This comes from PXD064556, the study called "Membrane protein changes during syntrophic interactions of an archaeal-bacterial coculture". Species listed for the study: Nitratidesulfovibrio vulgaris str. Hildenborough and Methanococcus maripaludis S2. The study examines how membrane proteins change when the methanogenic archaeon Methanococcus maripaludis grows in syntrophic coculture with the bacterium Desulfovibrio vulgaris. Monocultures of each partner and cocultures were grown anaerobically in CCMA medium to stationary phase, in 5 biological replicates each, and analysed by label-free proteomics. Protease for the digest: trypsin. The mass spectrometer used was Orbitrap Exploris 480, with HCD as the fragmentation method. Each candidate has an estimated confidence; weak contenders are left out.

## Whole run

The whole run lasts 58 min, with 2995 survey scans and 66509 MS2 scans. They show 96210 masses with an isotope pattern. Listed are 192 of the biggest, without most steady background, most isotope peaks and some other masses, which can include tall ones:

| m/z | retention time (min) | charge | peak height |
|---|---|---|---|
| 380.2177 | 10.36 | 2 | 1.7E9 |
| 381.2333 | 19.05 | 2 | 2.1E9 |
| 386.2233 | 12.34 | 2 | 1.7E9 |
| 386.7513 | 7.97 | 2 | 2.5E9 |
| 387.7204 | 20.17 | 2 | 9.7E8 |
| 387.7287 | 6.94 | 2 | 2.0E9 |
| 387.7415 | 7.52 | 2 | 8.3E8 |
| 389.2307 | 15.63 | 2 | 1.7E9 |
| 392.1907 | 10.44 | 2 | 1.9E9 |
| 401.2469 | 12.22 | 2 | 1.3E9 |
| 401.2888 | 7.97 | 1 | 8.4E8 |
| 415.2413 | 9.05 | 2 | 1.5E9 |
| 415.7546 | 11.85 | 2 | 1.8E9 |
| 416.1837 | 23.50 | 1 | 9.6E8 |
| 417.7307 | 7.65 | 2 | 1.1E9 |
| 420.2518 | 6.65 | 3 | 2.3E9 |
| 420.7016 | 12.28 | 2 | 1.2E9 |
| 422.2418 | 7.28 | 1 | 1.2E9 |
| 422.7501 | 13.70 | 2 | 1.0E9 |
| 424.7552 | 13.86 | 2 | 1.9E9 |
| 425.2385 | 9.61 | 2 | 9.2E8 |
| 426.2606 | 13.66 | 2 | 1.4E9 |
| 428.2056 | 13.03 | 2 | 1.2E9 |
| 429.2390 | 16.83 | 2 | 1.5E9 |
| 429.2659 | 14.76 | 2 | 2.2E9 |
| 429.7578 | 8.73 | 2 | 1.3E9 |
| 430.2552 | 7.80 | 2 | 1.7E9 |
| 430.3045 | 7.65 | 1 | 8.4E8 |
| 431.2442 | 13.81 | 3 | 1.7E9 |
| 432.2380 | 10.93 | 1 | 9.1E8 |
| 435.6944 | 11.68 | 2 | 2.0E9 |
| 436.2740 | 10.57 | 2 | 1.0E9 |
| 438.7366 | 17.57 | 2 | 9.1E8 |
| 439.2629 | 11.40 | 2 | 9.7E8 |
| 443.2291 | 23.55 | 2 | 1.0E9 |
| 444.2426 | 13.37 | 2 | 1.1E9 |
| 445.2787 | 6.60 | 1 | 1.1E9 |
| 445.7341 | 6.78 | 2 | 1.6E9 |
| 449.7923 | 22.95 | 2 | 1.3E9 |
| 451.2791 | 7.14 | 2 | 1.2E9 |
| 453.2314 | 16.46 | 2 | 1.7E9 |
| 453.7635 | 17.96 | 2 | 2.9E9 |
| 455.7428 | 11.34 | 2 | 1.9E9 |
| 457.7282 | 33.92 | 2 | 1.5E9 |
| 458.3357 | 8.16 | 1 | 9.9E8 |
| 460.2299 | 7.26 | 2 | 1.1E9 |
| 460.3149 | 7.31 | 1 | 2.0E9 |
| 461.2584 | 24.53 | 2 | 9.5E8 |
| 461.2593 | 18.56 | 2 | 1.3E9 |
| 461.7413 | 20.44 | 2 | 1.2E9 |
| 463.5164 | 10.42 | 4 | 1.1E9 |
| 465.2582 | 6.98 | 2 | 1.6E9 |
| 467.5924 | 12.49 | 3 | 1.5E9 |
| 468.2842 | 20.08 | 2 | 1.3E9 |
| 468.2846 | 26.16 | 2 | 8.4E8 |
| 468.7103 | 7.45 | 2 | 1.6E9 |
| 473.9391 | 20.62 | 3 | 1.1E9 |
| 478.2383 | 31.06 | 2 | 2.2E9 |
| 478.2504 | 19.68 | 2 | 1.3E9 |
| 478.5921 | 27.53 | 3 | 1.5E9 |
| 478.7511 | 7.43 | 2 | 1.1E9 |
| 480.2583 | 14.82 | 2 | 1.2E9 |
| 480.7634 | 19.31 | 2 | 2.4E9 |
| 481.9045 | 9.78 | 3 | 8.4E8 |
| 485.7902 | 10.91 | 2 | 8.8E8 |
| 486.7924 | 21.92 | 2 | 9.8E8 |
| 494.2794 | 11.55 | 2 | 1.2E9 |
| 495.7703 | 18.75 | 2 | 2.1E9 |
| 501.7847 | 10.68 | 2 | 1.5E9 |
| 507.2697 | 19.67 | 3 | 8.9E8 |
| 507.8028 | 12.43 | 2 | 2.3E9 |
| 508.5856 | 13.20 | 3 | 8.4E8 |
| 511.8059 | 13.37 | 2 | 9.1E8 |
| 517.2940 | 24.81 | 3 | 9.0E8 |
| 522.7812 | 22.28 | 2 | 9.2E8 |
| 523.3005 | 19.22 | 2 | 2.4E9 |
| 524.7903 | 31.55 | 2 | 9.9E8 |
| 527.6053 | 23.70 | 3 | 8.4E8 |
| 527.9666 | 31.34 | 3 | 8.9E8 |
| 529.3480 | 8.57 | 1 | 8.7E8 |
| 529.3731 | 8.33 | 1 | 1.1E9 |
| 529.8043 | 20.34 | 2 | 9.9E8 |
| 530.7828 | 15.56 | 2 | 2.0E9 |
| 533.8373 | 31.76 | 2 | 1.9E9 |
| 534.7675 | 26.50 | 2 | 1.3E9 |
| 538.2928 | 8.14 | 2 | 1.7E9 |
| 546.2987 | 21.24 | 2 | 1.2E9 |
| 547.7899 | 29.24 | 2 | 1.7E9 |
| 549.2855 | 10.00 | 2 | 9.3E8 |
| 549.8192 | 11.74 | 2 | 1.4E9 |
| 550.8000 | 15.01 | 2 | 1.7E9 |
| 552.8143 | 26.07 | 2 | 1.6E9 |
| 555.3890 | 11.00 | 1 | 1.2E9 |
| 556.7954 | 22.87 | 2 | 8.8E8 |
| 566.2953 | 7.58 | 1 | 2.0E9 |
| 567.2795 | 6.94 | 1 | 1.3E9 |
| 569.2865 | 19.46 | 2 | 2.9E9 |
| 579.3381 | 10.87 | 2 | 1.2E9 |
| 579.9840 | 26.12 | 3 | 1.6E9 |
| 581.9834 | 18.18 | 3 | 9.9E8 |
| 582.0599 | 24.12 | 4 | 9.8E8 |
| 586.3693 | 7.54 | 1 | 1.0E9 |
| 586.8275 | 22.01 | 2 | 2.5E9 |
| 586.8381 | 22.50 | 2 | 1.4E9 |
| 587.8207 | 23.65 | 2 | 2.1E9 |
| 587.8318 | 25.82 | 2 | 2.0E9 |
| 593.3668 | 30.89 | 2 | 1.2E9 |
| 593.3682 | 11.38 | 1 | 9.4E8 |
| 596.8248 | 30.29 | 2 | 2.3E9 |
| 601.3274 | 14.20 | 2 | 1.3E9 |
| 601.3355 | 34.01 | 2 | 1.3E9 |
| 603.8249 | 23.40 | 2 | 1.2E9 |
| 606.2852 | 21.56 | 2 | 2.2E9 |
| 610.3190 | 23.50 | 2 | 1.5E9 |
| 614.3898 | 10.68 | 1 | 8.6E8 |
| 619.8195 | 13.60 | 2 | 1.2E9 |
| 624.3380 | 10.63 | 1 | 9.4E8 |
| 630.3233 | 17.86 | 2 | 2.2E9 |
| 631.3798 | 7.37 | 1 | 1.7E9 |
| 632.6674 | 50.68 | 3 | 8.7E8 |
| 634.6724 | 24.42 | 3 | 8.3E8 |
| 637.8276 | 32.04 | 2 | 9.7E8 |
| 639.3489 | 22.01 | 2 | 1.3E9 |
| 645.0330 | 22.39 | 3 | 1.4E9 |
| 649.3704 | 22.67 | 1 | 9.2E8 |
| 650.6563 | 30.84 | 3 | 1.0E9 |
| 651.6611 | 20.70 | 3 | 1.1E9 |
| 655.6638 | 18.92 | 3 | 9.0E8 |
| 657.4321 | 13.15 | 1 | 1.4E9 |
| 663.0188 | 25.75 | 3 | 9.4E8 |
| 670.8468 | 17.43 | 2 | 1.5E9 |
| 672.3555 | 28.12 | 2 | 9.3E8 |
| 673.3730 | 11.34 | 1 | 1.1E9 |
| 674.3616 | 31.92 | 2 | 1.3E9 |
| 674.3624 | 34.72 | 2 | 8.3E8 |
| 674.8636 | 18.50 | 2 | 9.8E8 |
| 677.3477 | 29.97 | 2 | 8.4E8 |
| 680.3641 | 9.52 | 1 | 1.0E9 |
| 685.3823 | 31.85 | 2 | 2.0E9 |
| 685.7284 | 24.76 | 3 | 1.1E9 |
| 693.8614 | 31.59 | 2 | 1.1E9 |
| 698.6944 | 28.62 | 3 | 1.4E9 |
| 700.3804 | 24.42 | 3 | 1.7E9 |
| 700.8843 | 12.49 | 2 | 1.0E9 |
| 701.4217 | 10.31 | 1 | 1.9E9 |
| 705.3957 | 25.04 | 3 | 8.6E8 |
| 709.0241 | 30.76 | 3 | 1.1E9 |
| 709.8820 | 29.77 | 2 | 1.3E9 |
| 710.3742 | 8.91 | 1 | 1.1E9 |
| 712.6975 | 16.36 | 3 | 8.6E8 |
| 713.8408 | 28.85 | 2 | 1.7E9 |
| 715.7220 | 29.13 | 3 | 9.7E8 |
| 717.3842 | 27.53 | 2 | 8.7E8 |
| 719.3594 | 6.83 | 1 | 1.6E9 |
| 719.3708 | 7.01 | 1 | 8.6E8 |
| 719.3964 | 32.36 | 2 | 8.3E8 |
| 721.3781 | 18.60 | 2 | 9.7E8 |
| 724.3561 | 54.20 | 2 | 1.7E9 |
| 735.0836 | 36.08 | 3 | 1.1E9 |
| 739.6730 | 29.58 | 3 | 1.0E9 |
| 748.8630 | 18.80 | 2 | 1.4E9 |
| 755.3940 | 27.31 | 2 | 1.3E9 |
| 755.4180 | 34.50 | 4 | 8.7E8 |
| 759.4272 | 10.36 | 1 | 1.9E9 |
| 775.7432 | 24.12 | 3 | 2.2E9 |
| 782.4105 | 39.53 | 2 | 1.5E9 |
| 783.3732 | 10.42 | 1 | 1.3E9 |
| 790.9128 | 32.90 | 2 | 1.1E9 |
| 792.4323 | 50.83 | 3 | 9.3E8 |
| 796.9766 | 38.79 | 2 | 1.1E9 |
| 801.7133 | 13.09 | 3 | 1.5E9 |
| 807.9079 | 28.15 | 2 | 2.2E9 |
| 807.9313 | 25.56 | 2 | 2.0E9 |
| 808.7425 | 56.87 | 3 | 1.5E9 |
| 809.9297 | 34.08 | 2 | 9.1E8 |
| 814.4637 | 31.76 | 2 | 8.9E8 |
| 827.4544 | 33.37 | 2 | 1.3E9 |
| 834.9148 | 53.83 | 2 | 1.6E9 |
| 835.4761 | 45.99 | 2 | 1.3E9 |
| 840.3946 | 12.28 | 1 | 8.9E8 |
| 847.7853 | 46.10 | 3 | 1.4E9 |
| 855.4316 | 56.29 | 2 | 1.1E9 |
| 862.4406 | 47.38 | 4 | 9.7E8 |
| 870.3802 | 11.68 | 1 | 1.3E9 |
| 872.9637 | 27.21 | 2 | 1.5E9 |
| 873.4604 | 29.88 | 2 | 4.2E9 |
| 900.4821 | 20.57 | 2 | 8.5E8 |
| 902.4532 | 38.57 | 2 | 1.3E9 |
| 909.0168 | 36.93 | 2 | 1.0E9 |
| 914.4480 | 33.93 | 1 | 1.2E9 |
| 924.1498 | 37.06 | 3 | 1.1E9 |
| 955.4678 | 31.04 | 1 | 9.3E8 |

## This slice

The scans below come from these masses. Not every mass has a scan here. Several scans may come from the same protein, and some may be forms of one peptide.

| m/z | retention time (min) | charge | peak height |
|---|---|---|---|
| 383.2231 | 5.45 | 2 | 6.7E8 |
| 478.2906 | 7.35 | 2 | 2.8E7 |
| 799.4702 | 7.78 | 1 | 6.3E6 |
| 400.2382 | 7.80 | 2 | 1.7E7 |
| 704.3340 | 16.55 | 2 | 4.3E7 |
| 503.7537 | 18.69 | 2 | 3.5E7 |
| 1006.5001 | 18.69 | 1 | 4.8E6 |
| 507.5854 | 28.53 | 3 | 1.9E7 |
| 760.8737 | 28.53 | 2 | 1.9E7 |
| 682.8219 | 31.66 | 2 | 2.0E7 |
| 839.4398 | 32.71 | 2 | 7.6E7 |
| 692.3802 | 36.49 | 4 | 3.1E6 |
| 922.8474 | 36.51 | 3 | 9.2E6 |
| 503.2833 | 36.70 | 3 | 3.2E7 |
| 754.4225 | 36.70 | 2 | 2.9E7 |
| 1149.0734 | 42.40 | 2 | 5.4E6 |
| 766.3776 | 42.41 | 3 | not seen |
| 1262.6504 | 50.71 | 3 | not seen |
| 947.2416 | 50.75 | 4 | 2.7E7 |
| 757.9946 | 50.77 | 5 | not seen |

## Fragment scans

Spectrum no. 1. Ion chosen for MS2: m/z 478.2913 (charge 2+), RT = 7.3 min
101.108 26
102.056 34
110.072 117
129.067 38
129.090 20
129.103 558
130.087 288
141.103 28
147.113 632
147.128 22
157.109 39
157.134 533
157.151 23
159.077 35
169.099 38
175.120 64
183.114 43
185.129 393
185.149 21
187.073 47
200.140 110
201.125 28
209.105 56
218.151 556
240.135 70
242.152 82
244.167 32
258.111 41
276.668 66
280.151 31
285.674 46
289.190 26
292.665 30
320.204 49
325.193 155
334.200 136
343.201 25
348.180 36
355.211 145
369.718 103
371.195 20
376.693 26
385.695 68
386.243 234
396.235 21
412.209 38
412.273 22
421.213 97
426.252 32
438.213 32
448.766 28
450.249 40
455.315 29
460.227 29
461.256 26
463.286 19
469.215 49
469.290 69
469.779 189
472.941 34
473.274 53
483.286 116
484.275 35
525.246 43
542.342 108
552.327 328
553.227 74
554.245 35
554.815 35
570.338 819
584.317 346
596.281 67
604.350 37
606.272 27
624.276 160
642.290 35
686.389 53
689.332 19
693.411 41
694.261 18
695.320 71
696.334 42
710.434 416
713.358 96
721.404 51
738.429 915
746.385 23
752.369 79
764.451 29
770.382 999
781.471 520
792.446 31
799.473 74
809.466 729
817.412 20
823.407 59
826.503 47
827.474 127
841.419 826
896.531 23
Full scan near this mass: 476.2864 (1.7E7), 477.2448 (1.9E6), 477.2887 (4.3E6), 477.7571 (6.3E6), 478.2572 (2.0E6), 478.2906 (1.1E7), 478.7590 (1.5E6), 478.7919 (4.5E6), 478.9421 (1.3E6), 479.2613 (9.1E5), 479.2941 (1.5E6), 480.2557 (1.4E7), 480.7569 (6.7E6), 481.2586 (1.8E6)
Interpretation: RLAAASPAAK
Chance of being right: 99%
Peak identities: 738.429 b8, 570.338 b6, 809.466 b9, 147.113 y1, 129.103 y1-H2O, 218.151 y2, 157.134 int. LA-CO, 781.471 a9, 710.434 a8, 185.129 int. LA, 552.327 b6-H2O, 130.087 y1-NH3, 386.243 y4, 469.779 precursor-NH3++, 325.193 b7-H2O++, 334.200 b7++, 200.140 y2-H2O, 542.342 a6, 369.718 b8++, 799.473 y9, 240.135 int. PAA, 469.290 precursor-H2O++, 276.668 b6-H2O++, 686.389 y8, 473.274 y5, 721.404 b8-NH3, 285.674 b6++, 169.099 int. PA, 159.077 int. AS, 792.446 b9-NH3, 201.125 y2-NH3, 141.103 int. PA-CO, 289.190 y3, 101.108 Imm-K, 412.273 b4, 396.235 b9-H2O++

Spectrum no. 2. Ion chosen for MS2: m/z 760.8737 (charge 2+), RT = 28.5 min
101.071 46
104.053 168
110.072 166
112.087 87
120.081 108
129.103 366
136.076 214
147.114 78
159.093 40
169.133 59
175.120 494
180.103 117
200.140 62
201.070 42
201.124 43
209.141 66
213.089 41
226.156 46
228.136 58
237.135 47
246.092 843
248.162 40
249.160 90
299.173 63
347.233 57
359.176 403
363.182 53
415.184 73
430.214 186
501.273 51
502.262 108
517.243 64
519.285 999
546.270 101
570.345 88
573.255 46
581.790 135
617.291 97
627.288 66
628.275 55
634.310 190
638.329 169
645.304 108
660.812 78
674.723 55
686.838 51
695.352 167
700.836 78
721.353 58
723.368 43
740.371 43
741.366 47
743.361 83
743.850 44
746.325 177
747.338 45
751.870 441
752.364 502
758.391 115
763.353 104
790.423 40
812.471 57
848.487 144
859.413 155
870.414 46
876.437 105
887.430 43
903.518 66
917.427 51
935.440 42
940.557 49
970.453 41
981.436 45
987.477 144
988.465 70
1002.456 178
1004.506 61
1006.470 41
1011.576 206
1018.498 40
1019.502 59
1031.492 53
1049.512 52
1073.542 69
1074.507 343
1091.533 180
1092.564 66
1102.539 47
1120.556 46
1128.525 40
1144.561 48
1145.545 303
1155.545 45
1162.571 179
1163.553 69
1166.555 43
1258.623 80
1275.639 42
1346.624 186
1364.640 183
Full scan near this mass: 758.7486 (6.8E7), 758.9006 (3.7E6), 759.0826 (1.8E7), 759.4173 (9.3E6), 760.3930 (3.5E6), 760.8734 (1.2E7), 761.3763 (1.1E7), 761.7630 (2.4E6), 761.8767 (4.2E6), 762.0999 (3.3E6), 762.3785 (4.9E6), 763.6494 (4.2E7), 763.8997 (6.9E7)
Interpretation: MNIASQIEDMGRR
Chance of being right: 99%
Peak identities: 519.285 y4, 246.092 b2, 752.364 precursor-NH3++, 175.120 y1, 751.870 precursor-H2O++, 359.176 b3, 1074.507 y9-NH3, 1145.545 y10-NH3, 634.310 y5, 430.214 b4, 1346.624 b12, 1091.533 y9, 1162.571 y10, 1002.456 b9, 746.325 y6-NH3, 638.329 y11++, 104.053 Imm-M, 695.352 y12++, 859.413 y7-NH3, 987.477 y8-NH3, 581.790 y10++, 758.391 b7, 502.262 y4-NH3, 645.304 b6, 876.437 y7, 763.353 y6, 546.270 y9++, 617.291 y5-NH3, 112.087 Imm-R-NH3, 1258.623 y11-NH3, 627.288 b6-H2O, 517.243 b5, 299.173 int. NIA, 200.140 int. NI-CO, 1004.506 y8, 228.136 int. NI, 628.275 b6-NH3, 501.273 y4-H2O, 686.838 y12-NH3++, 1144.561 y10-H2O, 741.366 b7-NH3, 870.414 b8-NH3, 101.071 Imm-Q, 740.371 b7-H2O, 887.430 b8, 1275.639 y11

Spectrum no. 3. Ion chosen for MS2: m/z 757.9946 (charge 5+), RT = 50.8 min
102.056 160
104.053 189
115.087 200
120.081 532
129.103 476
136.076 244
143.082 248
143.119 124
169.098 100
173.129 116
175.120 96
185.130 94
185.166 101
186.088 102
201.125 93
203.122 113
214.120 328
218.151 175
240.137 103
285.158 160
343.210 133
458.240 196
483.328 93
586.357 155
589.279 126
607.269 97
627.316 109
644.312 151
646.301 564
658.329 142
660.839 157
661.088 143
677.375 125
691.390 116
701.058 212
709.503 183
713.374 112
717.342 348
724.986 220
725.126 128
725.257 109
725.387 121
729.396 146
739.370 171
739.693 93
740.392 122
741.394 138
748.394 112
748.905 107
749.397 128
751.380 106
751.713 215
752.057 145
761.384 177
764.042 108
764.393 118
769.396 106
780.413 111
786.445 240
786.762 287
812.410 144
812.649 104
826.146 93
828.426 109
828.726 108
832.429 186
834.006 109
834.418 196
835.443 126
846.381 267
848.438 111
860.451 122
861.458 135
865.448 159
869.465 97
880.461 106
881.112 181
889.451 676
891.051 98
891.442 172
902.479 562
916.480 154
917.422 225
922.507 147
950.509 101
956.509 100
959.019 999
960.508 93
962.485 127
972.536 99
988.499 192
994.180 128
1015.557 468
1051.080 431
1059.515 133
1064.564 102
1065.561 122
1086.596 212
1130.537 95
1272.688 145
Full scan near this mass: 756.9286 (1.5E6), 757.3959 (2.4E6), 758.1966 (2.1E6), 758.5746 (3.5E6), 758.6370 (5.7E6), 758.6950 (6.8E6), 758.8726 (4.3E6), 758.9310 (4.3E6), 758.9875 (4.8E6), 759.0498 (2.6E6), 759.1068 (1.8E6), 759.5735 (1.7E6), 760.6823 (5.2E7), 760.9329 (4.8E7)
Interpretation: AGALDHLATLLEQRQDAILAANAADLAAAAEAGMDAPR
Chance of being right: 90%
Peak identities: 959.019 b18++, 646.301 y6, 902.479 b17++, 1015.557 b19++, 1051.080 b20++, 717.342 y7, 214.120 int. AAA, 846.381 y8, 917.422 y9, 701.058 b20+++, 1086.596 b21++, 458.240 y4, 104.053 Imm-M, 832.429 b9-H2O, 102.056 Imm-E, 285.158 int. AAAA, 343.210 y3, 749.397 b8, 589.279 y5, 677.375 b19+++, 950.509 b18-NH3++, 175.120 y1, 1130.537 y12

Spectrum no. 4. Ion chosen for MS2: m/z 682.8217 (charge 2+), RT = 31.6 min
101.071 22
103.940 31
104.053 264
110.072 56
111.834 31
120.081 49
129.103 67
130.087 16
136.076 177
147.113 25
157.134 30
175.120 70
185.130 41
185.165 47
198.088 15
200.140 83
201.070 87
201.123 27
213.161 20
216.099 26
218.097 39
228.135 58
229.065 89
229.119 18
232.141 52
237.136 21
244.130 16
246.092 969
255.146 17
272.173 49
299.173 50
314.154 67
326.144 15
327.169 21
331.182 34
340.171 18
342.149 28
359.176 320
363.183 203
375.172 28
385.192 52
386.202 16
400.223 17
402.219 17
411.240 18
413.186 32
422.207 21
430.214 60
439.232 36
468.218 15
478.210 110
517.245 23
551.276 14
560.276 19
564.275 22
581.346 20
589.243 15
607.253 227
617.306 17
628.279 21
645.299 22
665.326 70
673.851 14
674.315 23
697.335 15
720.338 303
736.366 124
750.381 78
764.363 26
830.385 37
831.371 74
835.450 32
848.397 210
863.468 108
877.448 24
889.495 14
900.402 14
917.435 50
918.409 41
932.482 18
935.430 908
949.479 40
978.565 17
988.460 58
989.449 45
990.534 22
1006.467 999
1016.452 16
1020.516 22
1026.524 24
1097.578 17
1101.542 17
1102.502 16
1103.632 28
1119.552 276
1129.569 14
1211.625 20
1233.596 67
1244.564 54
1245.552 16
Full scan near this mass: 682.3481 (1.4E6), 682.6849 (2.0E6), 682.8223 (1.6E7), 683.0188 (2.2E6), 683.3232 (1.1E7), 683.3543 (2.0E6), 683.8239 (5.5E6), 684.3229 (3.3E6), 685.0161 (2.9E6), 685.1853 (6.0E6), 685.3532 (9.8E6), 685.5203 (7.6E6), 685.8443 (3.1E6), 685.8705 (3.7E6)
Against scan 2, the neutral mass is about 156.10 Da lighter. Shared peaks include that scan's b2, b3, b4, b5, b6 and y1. Shifted by that mass: scan 2's y4 to 363.183 (y3 here), y5 to 478.210 (y4 here), y6 to 607.253 (y5 here), y7 to 720.338 (y6 here), y8 to 848.397 (y7 here).
Interpretation: MNIASQIEDMGR
Chance of being right: 99%
Peak identities: 1006.467 y9, 246.092 b2, 935.430 y8, 359.176 b3, 720.338 y6, 1119.552 y10, 104.053 Imm-M, 607.253 y5, 848.397 y7, 363.183 y3, 478.210 y4, 229.065 b2-NH3, 200.140 int. NI-CO, 831.371 y7-NH3, 175.120 y1, 1233.596 y11, 430.214 b4, 228.135 int. NI, 988.460 y9-H2O, 232.141 y2, 299.173 int. NIA, 989.449 y9-NH3, 918.409 y8-NH3, 185.130 int. IA, 218.097 a2, 830.385 y7-H2O, 331.182 a3, 413.186 b4-NH3, 157.134 int. IA-CO, 342.149 b3-NH3, 216.099 int. SQ, 674.315 precursor-NH3++, 517.245 b5, 101.071 Imm-Q, 645.299 b6, 628.279 b6-NH3, 560.276 y10++, 400.223 int. IASQ, 617.306 y11++, 1101.542 y10-H2O, 402.219 a4, 386.202 int. NIAS, 468.218 y8++, 198.088 int. SQ-H2O, 589.243 y5-H2O, 551.276 y10-H2O++

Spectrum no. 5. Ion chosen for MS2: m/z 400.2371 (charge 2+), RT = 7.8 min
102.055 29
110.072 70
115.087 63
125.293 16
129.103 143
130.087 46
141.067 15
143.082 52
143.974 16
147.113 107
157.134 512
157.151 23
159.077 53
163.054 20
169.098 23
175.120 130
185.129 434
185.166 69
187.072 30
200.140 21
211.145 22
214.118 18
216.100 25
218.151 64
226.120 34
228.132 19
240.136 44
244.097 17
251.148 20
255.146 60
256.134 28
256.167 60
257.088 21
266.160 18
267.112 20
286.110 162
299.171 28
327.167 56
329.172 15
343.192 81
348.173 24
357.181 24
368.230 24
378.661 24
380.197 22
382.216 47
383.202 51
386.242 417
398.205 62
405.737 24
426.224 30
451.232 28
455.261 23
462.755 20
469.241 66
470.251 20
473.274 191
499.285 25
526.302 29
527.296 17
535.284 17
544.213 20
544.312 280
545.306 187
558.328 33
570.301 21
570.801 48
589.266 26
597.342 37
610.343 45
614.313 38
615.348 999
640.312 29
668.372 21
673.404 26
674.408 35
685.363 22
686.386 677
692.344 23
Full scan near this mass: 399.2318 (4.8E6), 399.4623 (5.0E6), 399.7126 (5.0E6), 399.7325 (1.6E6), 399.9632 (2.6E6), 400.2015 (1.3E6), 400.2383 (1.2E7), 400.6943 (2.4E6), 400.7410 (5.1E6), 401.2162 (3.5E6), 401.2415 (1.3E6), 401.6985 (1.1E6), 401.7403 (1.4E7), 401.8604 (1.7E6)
Relative to scan 1, the neutral mass is about 156.11 Da lighter. The peaks in common include that scan's y1, y2, y4, y5 and y8. Shifted by that mass: that scan's b4 to 256.167 (b3 here).
Interpretation: LAAASPAAK
Chance of being right: 90%
Peak identities: 615.348 y7, 686.386 y8, 157.134 a2, 185.129 b2, 386.242 y4, 544.312 y6, 473.274 y5, 129.103 y1-H2O, 147.113 y1, 218.151 y2, 115.087 int. AA-CO, 256.167 b3, 327.167 int. AASP, 159.077 int. AS, 143.082 int. AA, 130.087 y1-NH3, 240.136 int. PAA, 597.342 y7-H2O, 526.302 y6-H2O, 299.171 y7-H2O++, 368.230 y4-H2O, 169.098 int. PA, 455.261 y5-H2O, 668.372 y8-H2O, 200.140 y2-H2O, 228.132 y5-H2O++, 214.118 int. AAA, 141.067 int. AS-H2O

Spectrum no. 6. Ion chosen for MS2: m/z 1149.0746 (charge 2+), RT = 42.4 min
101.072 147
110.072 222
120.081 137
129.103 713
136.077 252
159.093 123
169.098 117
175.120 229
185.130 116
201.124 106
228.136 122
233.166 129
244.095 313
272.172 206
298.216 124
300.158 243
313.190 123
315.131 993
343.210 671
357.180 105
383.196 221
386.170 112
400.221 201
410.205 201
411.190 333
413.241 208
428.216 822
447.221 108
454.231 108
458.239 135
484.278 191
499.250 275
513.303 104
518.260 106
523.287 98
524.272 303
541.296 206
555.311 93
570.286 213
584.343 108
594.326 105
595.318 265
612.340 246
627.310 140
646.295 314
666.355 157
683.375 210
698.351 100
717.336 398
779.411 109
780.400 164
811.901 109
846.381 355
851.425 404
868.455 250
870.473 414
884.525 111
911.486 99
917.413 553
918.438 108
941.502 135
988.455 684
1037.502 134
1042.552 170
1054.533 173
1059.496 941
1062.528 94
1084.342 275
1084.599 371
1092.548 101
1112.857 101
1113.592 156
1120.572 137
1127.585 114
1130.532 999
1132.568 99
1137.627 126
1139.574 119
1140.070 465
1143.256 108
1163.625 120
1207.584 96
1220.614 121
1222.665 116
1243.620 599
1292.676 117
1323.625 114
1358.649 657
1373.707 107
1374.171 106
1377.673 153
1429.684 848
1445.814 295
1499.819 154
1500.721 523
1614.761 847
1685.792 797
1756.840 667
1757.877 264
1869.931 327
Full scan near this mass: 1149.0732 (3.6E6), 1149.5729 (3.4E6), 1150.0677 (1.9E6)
Relative to scan 3, the neutral mass is about 1488.80 Da lighter. Recurring here: scan 3's y1, y3, y4, y6, y7, y8, y9 and y12.
Interpretation: QDAILAANAADLAAAAEAGMDAPR
Chance of being right: 99%
Peak identities: 1130.532 y12, 315.131 b3, 1059.496 y11, 1429.684 y15, 1614.761 y17, 428.216 b4, 1685.792 y18, 988.455 y10, 343.210 y3, 1756.840 y19, 1358.649 y14, 1243.620 y13, 917.413 y9, 1500.721 y16, 1140.070 precursor-H2O++, 851.425 b9-NH3, 717.336 y7, 846.381 y8, 411.190 b4-NH3, 1869.931 y20, 646.295 y6, 244.095 b2, 524.272 b5-NH3, 595.318 b6-NH3, 868.455 b9, 612.340 b6, 300.158 int. DAI, 175.120 y1, 683.375 b7, 413.241 int. DAIL, 272.172 y2, 541.296 b5, 410.205 b4-H2O, 400.221 a4, 1054.533 b11, 780.400 b8-NH3, 666.355 b7-NH3, 101.072 a1, 458.239 y4, 1037.502 b11-NH3, 298.216 int. AIL, 169.098 int. AP, 185.130 int. AI, 779.411 b8-H2O, 584.343 a6, 594.326 b6-H2O, 513.303 a5, 523.287 b5-H2O

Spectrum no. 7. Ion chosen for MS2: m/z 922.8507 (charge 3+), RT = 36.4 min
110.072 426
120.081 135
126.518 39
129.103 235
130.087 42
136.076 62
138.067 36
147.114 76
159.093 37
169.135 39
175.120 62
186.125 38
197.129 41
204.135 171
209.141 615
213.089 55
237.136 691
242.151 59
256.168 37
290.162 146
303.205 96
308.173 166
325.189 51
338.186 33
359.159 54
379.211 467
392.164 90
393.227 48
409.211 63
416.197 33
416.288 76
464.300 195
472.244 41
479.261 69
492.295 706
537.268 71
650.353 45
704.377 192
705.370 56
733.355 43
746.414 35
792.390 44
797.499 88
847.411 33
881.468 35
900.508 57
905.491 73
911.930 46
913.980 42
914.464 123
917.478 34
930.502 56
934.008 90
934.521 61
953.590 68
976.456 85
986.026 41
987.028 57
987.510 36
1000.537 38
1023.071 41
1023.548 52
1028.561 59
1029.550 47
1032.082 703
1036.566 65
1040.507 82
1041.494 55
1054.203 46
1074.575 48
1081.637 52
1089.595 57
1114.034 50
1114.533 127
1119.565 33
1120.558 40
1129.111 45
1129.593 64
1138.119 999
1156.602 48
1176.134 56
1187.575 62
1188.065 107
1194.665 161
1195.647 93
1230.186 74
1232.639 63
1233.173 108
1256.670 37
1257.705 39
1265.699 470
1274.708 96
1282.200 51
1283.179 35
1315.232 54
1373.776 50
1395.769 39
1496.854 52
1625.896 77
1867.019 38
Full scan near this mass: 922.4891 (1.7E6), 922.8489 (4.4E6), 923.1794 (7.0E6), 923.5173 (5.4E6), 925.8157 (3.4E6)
Interpretation: HVAALPDPVGAIETQWQRPNGLLVGK
Chance of being right: 99%
Peak identities: 1138.119 y21++, 492.295 b5, 1032.082 y19++, 237.136 b2, 209.141 a2, 1265.699 y24++, 379.211 b4, 110.072 Imm-H, 129.103 y1-H2O, 464.300 a5, 704.377 b7, 204.135 y2, 308.173 b3, 1194.665 y22++, 290.162 b3-H2O, 303.205 y3, 934.008 y17++, 797.499 y8, 1625.896 y14, 416.288 y4, 147.114 y1, 1230.186 y23++, 905.491 y16++, 537.268 int. PDPVGA, 479.261 b10++, 953.590 y9, 1129.593 y21-NH3++, 1232.639 b23++, 409.211 int. PDPV, 242.151 int. VAA, 1028.561 b11, 900.508 b9, 1089.595 y20++, 1176.134 b22++, 213.089 int. PD, 1315.232 y25++, 1081.637 y10, 1023.548 y19-NH3++, 1496.854 y13, 325.189 int. PVGA, 1282.200 b24++, 1129.111 y21-H2O++, 130.087 y1-NH3, 197.129 int. PV, 1023.071 y19-H2O++, 169.135 int. PV-CO, 1395.769 y12, 1867.019 y17, 186.125 y2-H2O, 159.093 Imm-W, 256.168 int. AAL, 1256.670 y24-H2O++, 416.197 int. TQW, 1119.565 b21++
Probable second peptide in the scan: TQELVSLLEESEALRK (2+, m/z 923.01): 359.159 b3, 472.244 b4, 1274.708 y11, 1373.776 y12

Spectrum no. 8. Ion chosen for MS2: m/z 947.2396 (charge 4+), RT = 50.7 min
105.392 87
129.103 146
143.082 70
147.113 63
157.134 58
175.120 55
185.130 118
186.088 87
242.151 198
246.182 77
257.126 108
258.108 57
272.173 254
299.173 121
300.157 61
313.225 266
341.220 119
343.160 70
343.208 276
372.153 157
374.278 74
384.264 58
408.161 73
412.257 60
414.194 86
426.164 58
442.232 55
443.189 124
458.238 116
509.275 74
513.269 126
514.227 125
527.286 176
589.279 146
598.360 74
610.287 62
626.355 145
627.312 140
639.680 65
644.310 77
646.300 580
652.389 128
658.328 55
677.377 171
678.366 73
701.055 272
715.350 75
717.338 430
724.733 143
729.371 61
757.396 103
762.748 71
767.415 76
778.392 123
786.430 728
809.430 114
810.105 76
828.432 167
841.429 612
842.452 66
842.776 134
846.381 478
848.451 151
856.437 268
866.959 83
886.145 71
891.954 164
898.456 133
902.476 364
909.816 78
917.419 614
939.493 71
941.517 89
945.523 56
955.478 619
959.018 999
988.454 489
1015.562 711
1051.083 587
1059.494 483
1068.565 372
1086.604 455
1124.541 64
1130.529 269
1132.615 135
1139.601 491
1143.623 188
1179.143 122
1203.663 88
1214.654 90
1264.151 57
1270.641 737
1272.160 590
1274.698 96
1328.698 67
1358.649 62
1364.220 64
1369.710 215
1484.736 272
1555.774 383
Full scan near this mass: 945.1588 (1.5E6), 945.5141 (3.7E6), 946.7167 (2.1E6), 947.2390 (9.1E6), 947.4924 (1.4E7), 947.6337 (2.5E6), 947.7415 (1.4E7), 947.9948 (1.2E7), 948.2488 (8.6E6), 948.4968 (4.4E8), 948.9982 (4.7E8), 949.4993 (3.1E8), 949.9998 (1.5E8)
Same neutral mass as scan 3, in a different charge state and at about the same time. Recurring here: that scan's y3, y4, y5, y6, y7, y8, y9 and y12.
Interpretation: AGALDHLATLLEQRQDAILAANAADLAAAAEAGMDAPR
Chance of being right: 98%
Peak identities: 959.018 b18++, 786.430 b23+++, 1015.562 b19++, 917.419 y9, 1272.160 b25++, 1051.083 b20++, 646.300 y6, 988.454 y10, 1059.494 y11, 846.381 y8, 1086.604 b21++, 717.338 y7, 902.476 b17++, 343.208 y3, 701.055 b20+++, 1130.529 y12, 272.173 y2, 242.151 int. GAL, 1143.623 b22++, 677.377 b19+++, 372.153 int. NAAD, 848.451 b25+++, 589.279 y5, 724.733 b21+++, 1179.143 b23++, 185.130 int. AL, 458.238 y4, 257.126 int. AAN, 1214.654 b24++, 186.088 int. AN, 866.959 b16++, 909.816 b27+++, 810.105 b24+++, 715.350 y15++, 678.366 b7, 886.145 b26+++, 762.748 b22+++, 143.082 int. AA, 343.160 int. AAAE, 1328.698 b26++, 639.680 b18+++, 1364.220 b27++, 1358.649 y14, 300.157 int. ALD, 157.134 int. AL-CO, 258.108 int. EQ, 945.523 b10-H2O, 175.120 y1

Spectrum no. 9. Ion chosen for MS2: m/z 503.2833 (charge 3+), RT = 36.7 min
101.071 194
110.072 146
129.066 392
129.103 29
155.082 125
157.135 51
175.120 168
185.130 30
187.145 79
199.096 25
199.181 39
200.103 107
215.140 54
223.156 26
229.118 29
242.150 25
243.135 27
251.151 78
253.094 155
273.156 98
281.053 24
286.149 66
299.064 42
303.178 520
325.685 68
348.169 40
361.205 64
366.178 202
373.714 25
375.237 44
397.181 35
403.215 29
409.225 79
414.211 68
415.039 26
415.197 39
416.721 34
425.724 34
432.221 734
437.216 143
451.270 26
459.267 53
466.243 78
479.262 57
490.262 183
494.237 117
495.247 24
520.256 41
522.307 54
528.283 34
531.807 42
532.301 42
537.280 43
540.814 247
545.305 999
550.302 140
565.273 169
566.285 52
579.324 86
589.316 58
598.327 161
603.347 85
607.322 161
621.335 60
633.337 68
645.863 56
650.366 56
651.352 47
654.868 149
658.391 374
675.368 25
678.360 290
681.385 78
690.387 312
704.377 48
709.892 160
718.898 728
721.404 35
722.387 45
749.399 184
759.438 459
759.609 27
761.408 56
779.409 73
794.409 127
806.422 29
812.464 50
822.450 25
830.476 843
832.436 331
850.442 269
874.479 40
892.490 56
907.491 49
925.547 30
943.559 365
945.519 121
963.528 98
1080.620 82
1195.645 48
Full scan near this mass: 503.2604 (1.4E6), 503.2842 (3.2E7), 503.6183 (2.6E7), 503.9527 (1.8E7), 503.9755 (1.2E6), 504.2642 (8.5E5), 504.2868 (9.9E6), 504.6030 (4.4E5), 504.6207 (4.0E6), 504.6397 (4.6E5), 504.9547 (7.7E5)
Interpretation: AGALDHLATLLEQR
Chance of being right: 99%
Peak identities: 545.305 y4, 830.476 y7, 432.221 y3, 718.898 y13++, 303.178 y2, 759.438 y6, 129.066 b2, 658.391 y5, 943.559 y8, 832.436 b9-H2O, 690.387 y12++, 678.360 b7, 850.442 b9, 540.814 y9++, 366.178 int. LDH, 101.071 a2, 749.399 b8, 565.273 b6, 175.120 y1, 598.327 y10++, 709.892 y13-H2O++, 253.094 int. DH, 654.868 y11++, 110.072 Imm-H, 437.216 int. ALDH, 945.519 b10-H2O, 200.103 b3, 963.528 b10, 273.156 y4++, 1080.620 y9, 187.145 int. TL-CO, 681.385 y12-H2O++, 251.151 int. HL, 414.211 y3-H2O, 286.149 y2-NH3, 589.316 y10-H2O++, 479.262 int. LDHL, 645.863 y11-H2O++, 650.366 a7, 215.140 int. TL, 157.135 int. AL-CO, 812.464 y7-H2O, 1195.645 y10, 537.280 a6, 532.301 y9-NH3++, 531.807 y9-H2O++, 415.197 y3-NH3, 721.404 a8, 425.724 b9++, 528.283 y4-NH3, 416.721 b9-H2O++, 185.130 int. AL, 925.547 y8-H2O, 229.118 int. LD, 243.135 int. LE, 223.156 int. HL-CO, 242.150 int. GAL, 822.450 a9
Probable second peptide in the scan: LSIHDIDLIDSLR (3+, m/z 503.95): 375.237 y3, 451.270 b4, 490.262 y4, 603.347 y5, 794.409 b7, 907.491 b8

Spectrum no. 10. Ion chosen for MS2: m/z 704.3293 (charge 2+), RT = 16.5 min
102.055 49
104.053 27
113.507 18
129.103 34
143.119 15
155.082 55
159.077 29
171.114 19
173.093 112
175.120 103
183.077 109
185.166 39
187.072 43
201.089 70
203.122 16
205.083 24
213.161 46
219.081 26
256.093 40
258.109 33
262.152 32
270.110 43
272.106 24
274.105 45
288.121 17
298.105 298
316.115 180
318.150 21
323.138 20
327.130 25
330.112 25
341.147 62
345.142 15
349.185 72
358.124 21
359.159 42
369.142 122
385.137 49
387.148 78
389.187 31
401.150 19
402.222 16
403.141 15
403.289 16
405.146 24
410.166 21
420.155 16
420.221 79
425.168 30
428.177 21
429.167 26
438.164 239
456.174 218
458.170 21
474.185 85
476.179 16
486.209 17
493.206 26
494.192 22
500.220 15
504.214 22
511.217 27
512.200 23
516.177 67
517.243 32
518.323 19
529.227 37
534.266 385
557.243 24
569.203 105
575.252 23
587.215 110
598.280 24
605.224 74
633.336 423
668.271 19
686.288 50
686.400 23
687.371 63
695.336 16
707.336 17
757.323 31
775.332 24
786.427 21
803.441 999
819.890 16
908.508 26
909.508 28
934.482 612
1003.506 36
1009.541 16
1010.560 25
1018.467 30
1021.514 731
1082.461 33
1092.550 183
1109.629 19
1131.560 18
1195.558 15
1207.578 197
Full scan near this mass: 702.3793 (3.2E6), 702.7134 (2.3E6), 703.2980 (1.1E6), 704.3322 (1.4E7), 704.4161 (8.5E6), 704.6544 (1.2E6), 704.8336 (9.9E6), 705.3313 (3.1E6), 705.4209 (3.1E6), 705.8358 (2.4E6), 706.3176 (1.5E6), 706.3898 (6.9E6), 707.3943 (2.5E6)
Interpretation: EADASMVAVNASSR
Chance of being right: 90%
Peak identities: 803.441 y8, 1021.514 y10, 934.482 y9, 633.336 y6, 534.266 y5, 298.105 b3-H2O, 456.174 b5-H2O, 1207.578 y12, 1092.550 y11, 316.115 b3, 369.142 b4-H2O, 173.093 a2, 587.215 b6-H2O, 183.077 b2-H2O, 175.120 y1, 474.185 b5, 420.221 y4, 605.224 b6, 349.185 y3, 201.089 b2, 686.288 b7-H2O, 102.055 a1, 274.105 int. DAS, 187.072 int. AD, 256.093 int. DAS-H2O, 1003.506 y10-H2O, 258.109 int. ADA, 517.243 y5-NH3, 262.152 y2, 757.323 b8-H2O, 389.187 int. ASMV, 159.077 int. AS, 104.053 Imm-M, 219.081 int. SM, 405.146 int. DASM, 775.332 b8, 318.150 int. SMV, 171.114 int. VA, 288.121 a3, 402.222 y8++, 345.142 int. ADAS, 143.119 int. VA-CO

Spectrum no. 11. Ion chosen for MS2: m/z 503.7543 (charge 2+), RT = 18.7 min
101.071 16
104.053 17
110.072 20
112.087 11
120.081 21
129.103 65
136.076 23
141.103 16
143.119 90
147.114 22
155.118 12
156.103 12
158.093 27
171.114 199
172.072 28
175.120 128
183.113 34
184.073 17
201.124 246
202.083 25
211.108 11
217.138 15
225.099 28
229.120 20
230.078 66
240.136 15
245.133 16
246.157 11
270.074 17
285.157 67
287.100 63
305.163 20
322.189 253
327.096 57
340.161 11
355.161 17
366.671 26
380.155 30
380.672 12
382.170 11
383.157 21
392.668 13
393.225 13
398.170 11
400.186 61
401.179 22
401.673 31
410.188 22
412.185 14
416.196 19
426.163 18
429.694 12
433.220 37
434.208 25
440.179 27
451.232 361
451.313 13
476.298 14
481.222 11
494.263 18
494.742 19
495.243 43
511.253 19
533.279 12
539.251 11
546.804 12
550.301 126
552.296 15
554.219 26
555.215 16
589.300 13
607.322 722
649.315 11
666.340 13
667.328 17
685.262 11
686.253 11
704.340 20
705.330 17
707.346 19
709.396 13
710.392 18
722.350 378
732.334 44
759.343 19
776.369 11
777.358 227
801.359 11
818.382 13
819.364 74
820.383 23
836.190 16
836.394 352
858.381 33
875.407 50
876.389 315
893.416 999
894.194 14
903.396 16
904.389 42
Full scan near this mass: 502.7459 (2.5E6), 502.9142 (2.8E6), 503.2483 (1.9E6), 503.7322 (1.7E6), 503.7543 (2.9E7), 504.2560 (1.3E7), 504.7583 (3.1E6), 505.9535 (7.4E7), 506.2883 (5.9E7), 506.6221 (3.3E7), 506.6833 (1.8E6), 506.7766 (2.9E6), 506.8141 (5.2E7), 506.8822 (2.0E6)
Interpretation: LGNDGVEFR
Chance of being right: 99%
Peak identities: 893.416 y8, 607.322 y5, 722.350 y6, 451.232 y3, 836.394 y7, 876.389 y8-NH3, 322.189 y2, 201.124 int. VE-CO, 171.114 b2, 175.120 y1, 550.301 y4, 143.119 a2, 819.364 y7-NH3, 285.157 b3, 230.078 int. ND, 287.100 int. GND, 400.186 b4, 875.407 y8-H2O, 495.243 precursor-NH3++, 433.220 y3-H2O, 172.072 int. GN, 158.093 y1-NH3, 440.179 b5-NH3, 434.208 y3-NH3, 202.083 int. ND-CO, 410.188 y7-NH3++, 120.081 Imm-F, 383.157 b4-NH3, 229.120 int. VE, 305.163 y2-NH3, 704.340 y6-H2O, 705.330 y6-NH3, 818.382 y7-H2O, 533.279 y4-NH3, 382.170 b4-H2O, 211.108 int. VE-H2O, 112.087 Imm-R-NH3, 539.251 b6-NH3

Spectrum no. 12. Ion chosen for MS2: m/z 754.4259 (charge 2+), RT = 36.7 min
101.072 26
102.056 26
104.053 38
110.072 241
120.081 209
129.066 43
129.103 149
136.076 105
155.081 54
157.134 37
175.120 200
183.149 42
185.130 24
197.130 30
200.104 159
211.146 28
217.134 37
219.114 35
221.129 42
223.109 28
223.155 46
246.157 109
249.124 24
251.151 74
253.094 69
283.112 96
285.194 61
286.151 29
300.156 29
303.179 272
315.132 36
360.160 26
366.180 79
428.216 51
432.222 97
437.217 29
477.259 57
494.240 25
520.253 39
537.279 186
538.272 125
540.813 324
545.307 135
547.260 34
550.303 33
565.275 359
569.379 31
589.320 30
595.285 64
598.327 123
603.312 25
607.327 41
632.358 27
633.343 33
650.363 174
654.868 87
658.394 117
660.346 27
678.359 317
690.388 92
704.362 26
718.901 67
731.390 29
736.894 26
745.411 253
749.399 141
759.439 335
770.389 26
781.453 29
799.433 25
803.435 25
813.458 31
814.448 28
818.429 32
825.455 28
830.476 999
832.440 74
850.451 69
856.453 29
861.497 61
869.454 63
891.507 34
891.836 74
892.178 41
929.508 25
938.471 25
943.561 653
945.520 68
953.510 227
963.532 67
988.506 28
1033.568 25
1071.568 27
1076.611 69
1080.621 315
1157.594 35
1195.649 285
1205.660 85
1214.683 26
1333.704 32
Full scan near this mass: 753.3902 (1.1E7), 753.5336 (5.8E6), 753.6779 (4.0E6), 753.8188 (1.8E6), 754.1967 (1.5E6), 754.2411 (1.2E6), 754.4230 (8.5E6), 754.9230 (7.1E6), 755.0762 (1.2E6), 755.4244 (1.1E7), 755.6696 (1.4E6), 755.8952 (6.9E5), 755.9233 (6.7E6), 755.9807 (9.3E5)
The same neutral mass as scan 9, in a different charge state and at about the same time. Shared peaks include that scan's y8, y9, y9++, y10, y10++, y11++, y12++ and y13++.
Interpretation: AGALDHLATLLEQR
Chance of being right: 90%
Peak identities: 830.476 y7, 943.561 y8, 565.275 b6, 759.439 y6, 540.813 y9++, 678.359 b7, 1080.621 y9, 1195.649 y10, 303.179 y2, 745.411 precursor-H2O++, 110.072 Imm-H, 175.120 y1, 537.279 a6, 650.363 a7, 200.104 b3, 749.399 b8, 545.307 y4, 598.327 y10++, 658.394 y5, 432.222 y3, 690.388 y12++, 654.868 y11++, 1205.660 b12, 366.180 int. LDH, 251.151 int. HL, 832.440 b9-H2O, 1076.611 b11, 850.451 b9, 253.094 int. DH, 945.520 b10-H2O, 718.901 y13++, 963.532 b10, 428.216 b5, 223.155 int. HL-CO, 129.066 b2, 157.134 int. AL-CO, 547.260 b6-H2O, 1333.704 b13, 589.320 y10-H2O++, 286.151 y2-NH3, 437.217 int. ALDH, 300.156 int. ALD, 731.390 b8-H2O, 660.346 b7-H2O, 102.056 Imm-E, 101.072 a2, 185.130 int. AL

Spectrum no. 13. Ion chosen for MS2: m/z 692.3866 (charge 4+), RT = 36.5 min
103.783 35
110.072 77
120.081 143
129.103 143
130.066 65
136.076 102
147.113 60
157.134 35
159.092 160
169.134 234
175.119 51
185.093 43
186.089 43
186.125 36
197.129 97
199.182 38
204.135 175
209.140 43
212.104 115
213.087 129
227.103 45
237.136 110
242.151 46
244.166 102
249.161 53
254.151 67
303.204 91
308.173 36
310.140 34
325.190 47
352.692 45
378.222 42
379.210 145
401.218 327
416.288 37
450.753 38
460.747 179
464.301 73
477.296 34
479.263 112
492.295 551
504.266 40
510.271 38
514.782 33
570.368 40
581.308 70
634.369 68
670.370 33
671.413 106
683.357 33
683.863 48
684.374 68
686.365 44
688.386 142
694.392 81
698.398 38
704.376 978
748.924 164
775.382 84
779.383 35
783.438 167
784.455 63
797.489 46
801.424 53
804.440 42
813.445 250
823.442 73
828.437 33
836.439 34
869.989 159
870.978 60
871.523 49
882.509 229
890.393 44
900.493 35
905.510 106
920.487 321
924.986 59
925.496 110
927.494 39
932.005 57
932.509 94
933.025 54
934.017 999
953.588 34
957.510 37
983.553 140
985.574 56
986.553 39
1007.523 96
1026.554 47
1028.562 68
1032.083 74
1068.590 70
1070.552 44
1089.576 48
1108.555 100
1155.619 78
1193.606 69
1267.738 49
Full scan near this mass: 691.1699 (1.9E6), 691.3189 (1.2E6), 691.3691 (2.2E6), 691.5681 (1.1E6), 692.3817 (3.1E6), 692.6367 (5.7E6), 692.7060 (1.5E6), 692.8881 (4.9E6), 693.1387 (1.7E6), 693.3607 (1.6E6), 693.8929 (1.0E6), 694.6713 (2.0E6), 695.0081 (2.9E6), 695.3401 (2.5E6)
The same neutral mass as scan 7, in a different charge state and at about the same time. Shared peaks include that scan's y2, y3, y4, y8, y9, y16++, y17++ and y19++.
Interpretation: HVAALPDPVGAIETQWQRPNGLLVGK
Chance of being right: 99%
Peak identities: 934.017 y17++, 704.376 b7, 492.295 b5, 401.218 b8++, 813.445 y14++, 169.134 int. PV-CO, 204.135 y2, 748.924 y13++, 159.092 Imm-W, 869.989 y15++, 379.210 b4, 129.103 y1-H2O, 688.386 y19+++, 983.553 y18++, 213.087 int. PD, 212.104 int. PN, 479.263 b10++, 237.136 b2, 925.496 y17-NH3++, 905.510 y16++, 197.129 int. PV, 303.204 y3, 110.072 Imm-H, 1032.083 y19++, 464.301 a5, 634.369 y11++, 1028.562 b11, 254.151 int. PVG, 147.113 y1, 801.424 b8, 1267.738 y11, 325.190 int. PVGA, 797.489 y8, 242.151 int. VAA, 352.692 b7++, 686.365 b14++, 209.140 a2, 185.093 int. PD-CO, 804.440 y14-H2O++, 450.753 b9++, 698.398 y12++, 416.288 y4, 957.510 b10, 308.173 b3, 186.125 y2-H2O, 900.493 b9, 953.588 y9, 310.140 int. PDP, 477.296 y9++, 514.782 b11++

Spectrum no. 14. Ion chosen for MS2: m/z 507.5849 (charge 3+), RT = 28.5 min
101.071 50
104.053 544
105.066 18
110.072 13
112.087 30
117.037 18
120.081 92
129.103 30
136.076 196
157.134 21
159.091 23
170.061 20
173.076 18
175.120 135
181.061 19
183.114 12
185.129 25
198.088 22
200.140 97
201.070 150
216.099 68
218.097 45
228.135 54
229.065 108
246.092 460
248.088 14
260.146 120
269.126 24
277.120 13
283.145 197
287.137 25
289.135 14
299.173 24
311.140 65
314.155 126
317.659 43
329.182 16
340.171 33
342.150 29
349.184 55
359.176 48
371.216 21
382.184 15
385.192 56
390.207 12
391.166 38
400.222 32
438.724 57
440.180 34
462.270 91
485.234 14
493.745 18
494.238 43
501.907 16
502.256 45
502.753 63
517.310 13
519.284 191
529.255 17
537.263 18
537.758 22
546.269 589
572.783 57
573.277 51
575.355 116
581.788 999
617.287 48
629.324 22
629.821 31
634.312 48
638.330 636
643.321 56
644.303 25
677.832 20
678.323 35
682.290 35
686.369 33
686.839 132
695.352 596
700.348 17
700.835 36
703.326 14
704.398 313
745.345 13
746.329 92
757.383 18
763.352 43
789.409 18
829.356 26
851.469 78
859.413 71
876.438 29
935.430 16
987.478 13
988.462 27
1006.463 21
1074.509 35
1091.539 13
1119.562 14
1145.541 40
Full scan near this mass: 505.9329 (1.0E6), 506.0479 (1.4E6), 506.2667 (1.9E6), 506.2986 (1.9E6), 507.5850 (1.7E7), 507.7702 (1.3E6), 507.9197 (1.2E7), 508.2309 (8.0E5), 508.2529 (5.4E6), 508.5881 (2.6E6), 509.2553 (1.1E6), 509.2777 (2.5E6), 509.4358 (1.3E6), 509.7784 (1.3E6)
The same neutral mass as scan 2, in a different charge state and at about the same time. The peaks in common include scan 2's y5, y6, y7, y9, y9++, y10++, y11++ and y12++.
Interpretation: MNIASQIEDMGRR
Chance of being right: 99%
Peak identities: 581.788 y10++, 638.330 y11++, 695.352 y12++, 546.269 y9++, 104.053 Imm-M, 246.092 b2, 519.284 y4, 175.120 y1, 686.839 y12-NH3++, 260.146 y4++, 229.065 b2-NH3, 200.140 int. NI-CO, 746.329 y6-NH3, 859.413 y7-NH3, 216.099 int. SQ, 502.753 y8++, 572.783 y10-H2O++, 438.724 y7++, 228.135 int. NI, 573.277 y10-NH3++, 101.071 Imm-Q, 359.176 b3, 617.287 y5-NH3, 634.312 y5, 502.256 y4-NH3, 218.097 a2, 763.352 y6, 494.238 y8-NH3++, 317.659 y5++, 1145.541 y10-NH3, 1074.509 y9-NH3, 400.222 int. IASQ, 629.821 y11-NH3++, 112.087 Imm-R-NH3, 342.150 b3-NH3, 876.438 y7, 287.137 int. ASQ, 185.129 int. IA, 299.173 int. NIA, 269.126 int. ASQ-H2O, 629.324 y11-H2O++, 198.088 int. SQ-H2O, 537.758 y9-NH3++, 157.134 int. IA-CO, 371.216 y3-NH3, 537.263 y9-H2O++, 493.745 y8-H2O++, 501.907 precursor-NH3+++, 329.182 int. SQI, 382.184 y6++, 987.478 y8-NH3, 1091.539 y9, 745.345 y6-H2O
Probable second peptide in the scan: YFELISSR (2+, m/z 507.77): 311.140 b2, 349.184 y3, 440.180 b3, 462.270 y4, 575.355 y5, 704.398 y6, 851.469 y7

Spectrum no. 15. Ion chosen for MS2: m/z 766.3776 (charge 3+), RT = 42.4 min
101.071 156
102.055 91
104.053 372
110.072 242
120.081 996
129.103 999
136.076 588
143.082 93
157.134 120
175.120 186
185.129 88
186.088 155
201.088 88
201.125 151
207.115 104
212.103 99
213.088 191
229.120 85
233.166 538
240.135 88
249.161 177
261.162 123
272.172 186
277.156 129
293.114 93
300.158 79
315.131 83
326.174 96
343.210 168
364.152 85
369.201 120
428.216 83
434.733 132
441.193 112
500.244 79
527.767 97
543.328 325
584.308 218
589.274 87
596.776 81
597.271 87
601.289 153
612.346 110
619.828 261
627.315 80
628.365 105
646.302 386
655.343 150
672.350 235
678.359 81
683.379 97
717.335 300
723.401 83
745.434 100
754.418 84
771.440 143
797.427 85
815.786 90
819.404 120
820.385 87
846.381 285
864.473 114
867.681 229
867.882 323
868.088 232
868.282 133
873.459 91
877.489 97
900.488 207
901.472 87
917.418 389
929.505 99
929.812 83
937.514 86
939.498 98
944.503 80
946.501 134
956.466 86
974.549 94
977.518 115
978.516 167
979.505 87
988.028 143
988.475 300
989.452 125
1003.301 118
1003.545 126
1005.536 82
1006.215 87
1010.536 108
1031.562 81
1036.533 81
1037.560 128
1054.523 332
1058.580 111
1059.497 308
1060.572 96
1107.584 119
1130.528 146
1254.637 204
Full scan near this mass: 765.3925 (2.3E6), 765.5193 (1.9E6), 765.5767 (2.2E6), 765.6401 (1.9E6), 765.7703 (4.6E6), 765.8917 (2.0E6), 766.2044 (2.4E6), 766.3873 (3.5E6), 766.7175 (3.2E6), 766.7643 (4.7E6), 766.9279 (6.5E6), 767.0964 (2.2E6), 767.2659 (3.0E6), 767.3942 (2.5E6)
Same neutral mass as scan 6, in a different charge state and at about the same time. Recurring here: scan 6's y2, y3, y6, y7, y8, y9, y11 and y12.
Interpretation: QDAILAANAADLAAAAEAGMDAPR
Chance of being right: 90%
Peak identities: 917.418 y9, 646.302 y6, 104.053 Imm-M, 1054.523 b11, 1059.497 y11, 717.335 y7, 846.381 y8, 272.172 y2, 175.120 y1, 343.210 y3, 101.071 a1, 1130.528 y12, 612.346 b6, 939.498 b10, 683.379 b7, 102.055 Imm-E, 589.274 y5, 797.427 b8, 428.216 b4, 315.131 b3, 300.158 int. DAI

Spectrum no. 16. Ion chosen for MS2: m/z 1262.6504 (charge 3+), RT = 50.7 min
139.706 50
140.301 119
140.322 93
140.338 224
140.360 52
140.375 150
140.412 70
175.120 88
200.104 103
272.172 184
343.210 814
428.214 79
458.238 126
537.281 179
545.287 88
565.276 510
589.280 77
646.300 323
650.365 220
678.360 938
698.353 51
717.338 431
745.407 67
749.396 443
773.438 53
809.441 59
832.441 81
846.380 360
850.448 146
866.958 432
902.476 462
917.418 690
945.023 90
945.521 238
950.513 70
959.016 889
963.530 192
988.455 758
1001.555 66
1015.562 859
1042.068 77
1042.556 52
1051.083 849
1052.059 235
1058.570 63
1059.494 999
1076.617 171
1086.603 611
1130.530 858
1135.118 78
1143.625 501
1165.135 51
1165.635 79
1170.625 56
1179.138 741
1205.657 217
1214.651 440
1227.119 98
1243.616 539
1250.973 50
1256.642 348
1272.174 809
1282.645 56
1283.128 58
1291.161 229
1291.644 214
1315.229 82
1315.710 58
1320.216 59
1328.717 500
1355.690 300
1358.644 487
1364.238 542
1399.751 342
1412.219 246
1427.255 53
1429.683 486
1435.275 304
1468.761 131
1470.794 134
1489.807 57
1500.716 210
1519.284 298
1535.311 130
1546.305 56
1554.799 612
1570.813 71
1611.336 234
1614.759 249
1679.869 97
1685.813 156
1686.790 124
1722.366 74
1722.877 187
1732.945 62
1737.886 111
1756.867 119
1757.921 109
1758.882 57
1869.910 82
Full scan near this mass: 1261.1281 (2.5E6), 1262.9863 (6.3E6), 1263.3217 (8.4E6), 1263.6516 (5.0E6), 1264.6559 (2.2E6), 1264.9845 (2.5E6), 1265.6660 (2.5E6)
The same neutral mass as scan 8, in a different charge state and at about the same time. The peaks in common include scan 8's y6, y7, y8, y9, y10, y11, y12 and y14.
Interpretation: AGALDHLATLLEQRQDAILAANAADLAAAAEAGMDAPR
Chance of being right: 99%
Peak identities: 1059.494 y11, 678.360 b7, 959.016 b18++, 1015.562 b19++, 1130.530 y12, 1051.083 b20++, 343.210 y3, 1272.174 b25++, 988.455 y10, 1179.138 b23++, 917.418 y9, 1554.799 y31++, 1086.603 b21++, 1364.238 b27++, 1243.616 y13, 565.276 b6, 1143.625 b22++, 1328.717 b26++, 1358.644 y14, 1429.683 y15, 902.476 b17++, 749.396 b8, 1214.651 b24++, 866.958 b16++, 717.338 y7, 846.380 y8, 1256.642 precursor-H2O+++, 1399.751 b28++, 646.300 y6, 1435.275 b29++, 1519.284 y30++, 1614.759 y17, 1412.219 y28++, 945.521 b10-H2O, 1611.336 y32++, 1291.161 y26++, 650.365 a7, 1205.657 b12, 1500.716 y16, 963.530 b10, 1722.877 b35++ iso1, 272.172 y2, 537.281 a6, 1076.617 b11, 1685.813 y18, 850.448 b9, 1470.794 b30++, 1468.761 y29++, 1535.311 b31++, 458.238 y4, 200.104 b3, 1227.119 y25++, 1679.869 y33++, 175.120 y1, 1869.910 y20, 832.441 b9-H2O, 428.214 b5, 1135.118 b22-NH3++, 589.280 y5, 1042.068 b20-H2O++, 1722.366 b35++, 1570.813 b32++, 950.513 b18-NH3++, 745.407 b14++, 809.441 b15++, 1320.216 b26-NH3++, 1315.710 b13-H2O, 1489.807 b14, 1170.625 b23-NH3++, 1546.305 y31-NH3++, 1282.645 y26-NH3++, 1042.556 b20-NH3++

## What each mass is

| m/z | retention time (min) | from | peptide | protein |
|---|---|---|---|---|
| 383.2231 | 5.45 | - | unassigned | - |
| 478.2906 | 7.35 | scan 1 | RLAAASPAAK | proA |
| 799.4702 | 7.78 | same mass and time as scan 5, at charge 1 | LAAASPAAK | proA |
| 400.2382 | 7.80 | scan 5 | LAAASPAAK | proA |
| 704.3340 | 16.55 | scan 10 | EADASMVAVNASSR | proA |
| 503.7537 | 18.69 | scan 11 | LGNDGVEFR | proA |
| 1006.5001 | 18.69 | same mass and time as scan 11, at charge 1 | LGNDGVEFR | proA |
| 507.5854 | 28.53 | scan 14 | MNIASQIEDMGRR | proA |
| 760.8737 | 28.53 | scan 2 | MNIASQIEDMGRR | proA |
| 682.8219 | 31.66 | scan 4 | MNIASQIEDMGR | proA |
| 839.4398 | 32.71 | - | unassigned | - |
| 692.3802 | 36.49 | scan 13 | HVAALPDPVGAIETQWQRPNGLLVGK | proA |
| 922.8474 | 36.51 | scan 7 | HVAALPDPVGAIETQWQRPNGLLVGK | proA |
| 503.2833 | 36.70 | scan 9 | AGALDHLATLLEQR | proA |
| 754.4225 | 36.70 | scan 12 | AGALDHLATLLEQR | proA |
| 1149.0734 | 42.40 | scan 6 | QDAILAANAADLAAAAEAGMDAPR | proA |
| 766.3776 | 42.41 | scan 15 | QDAILAANAADLAAAAEAGMDAPR | proA |
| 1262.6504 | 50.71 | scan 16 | AGALDHLATLLEQRQDAILAANAADLAAAAEAGMDAPR | proA |
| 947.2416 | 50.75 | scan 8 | AGALDHLATLLEQRQDAILAANAADLAAAAEAGMDAPR | proA |
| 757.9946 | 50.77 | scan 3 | AGALDHLATLLEQRQDAILAANAADLAAAAEAGMDAPR | proA |

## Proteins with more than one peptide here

- Scans 1, 2, 3, 4, 5, 6, 7, 8, 9, 10, 11, 12, 13, 14, 15 and 16: 10 peptides of Gamma-glutamyl phosphate reductase (proA, Q72AN9, Nitratidesulfovibrio vulgaris). These scans cover residues 1-13, 20-67, 87-112, 282-290 and 360-373 of its 419 residues.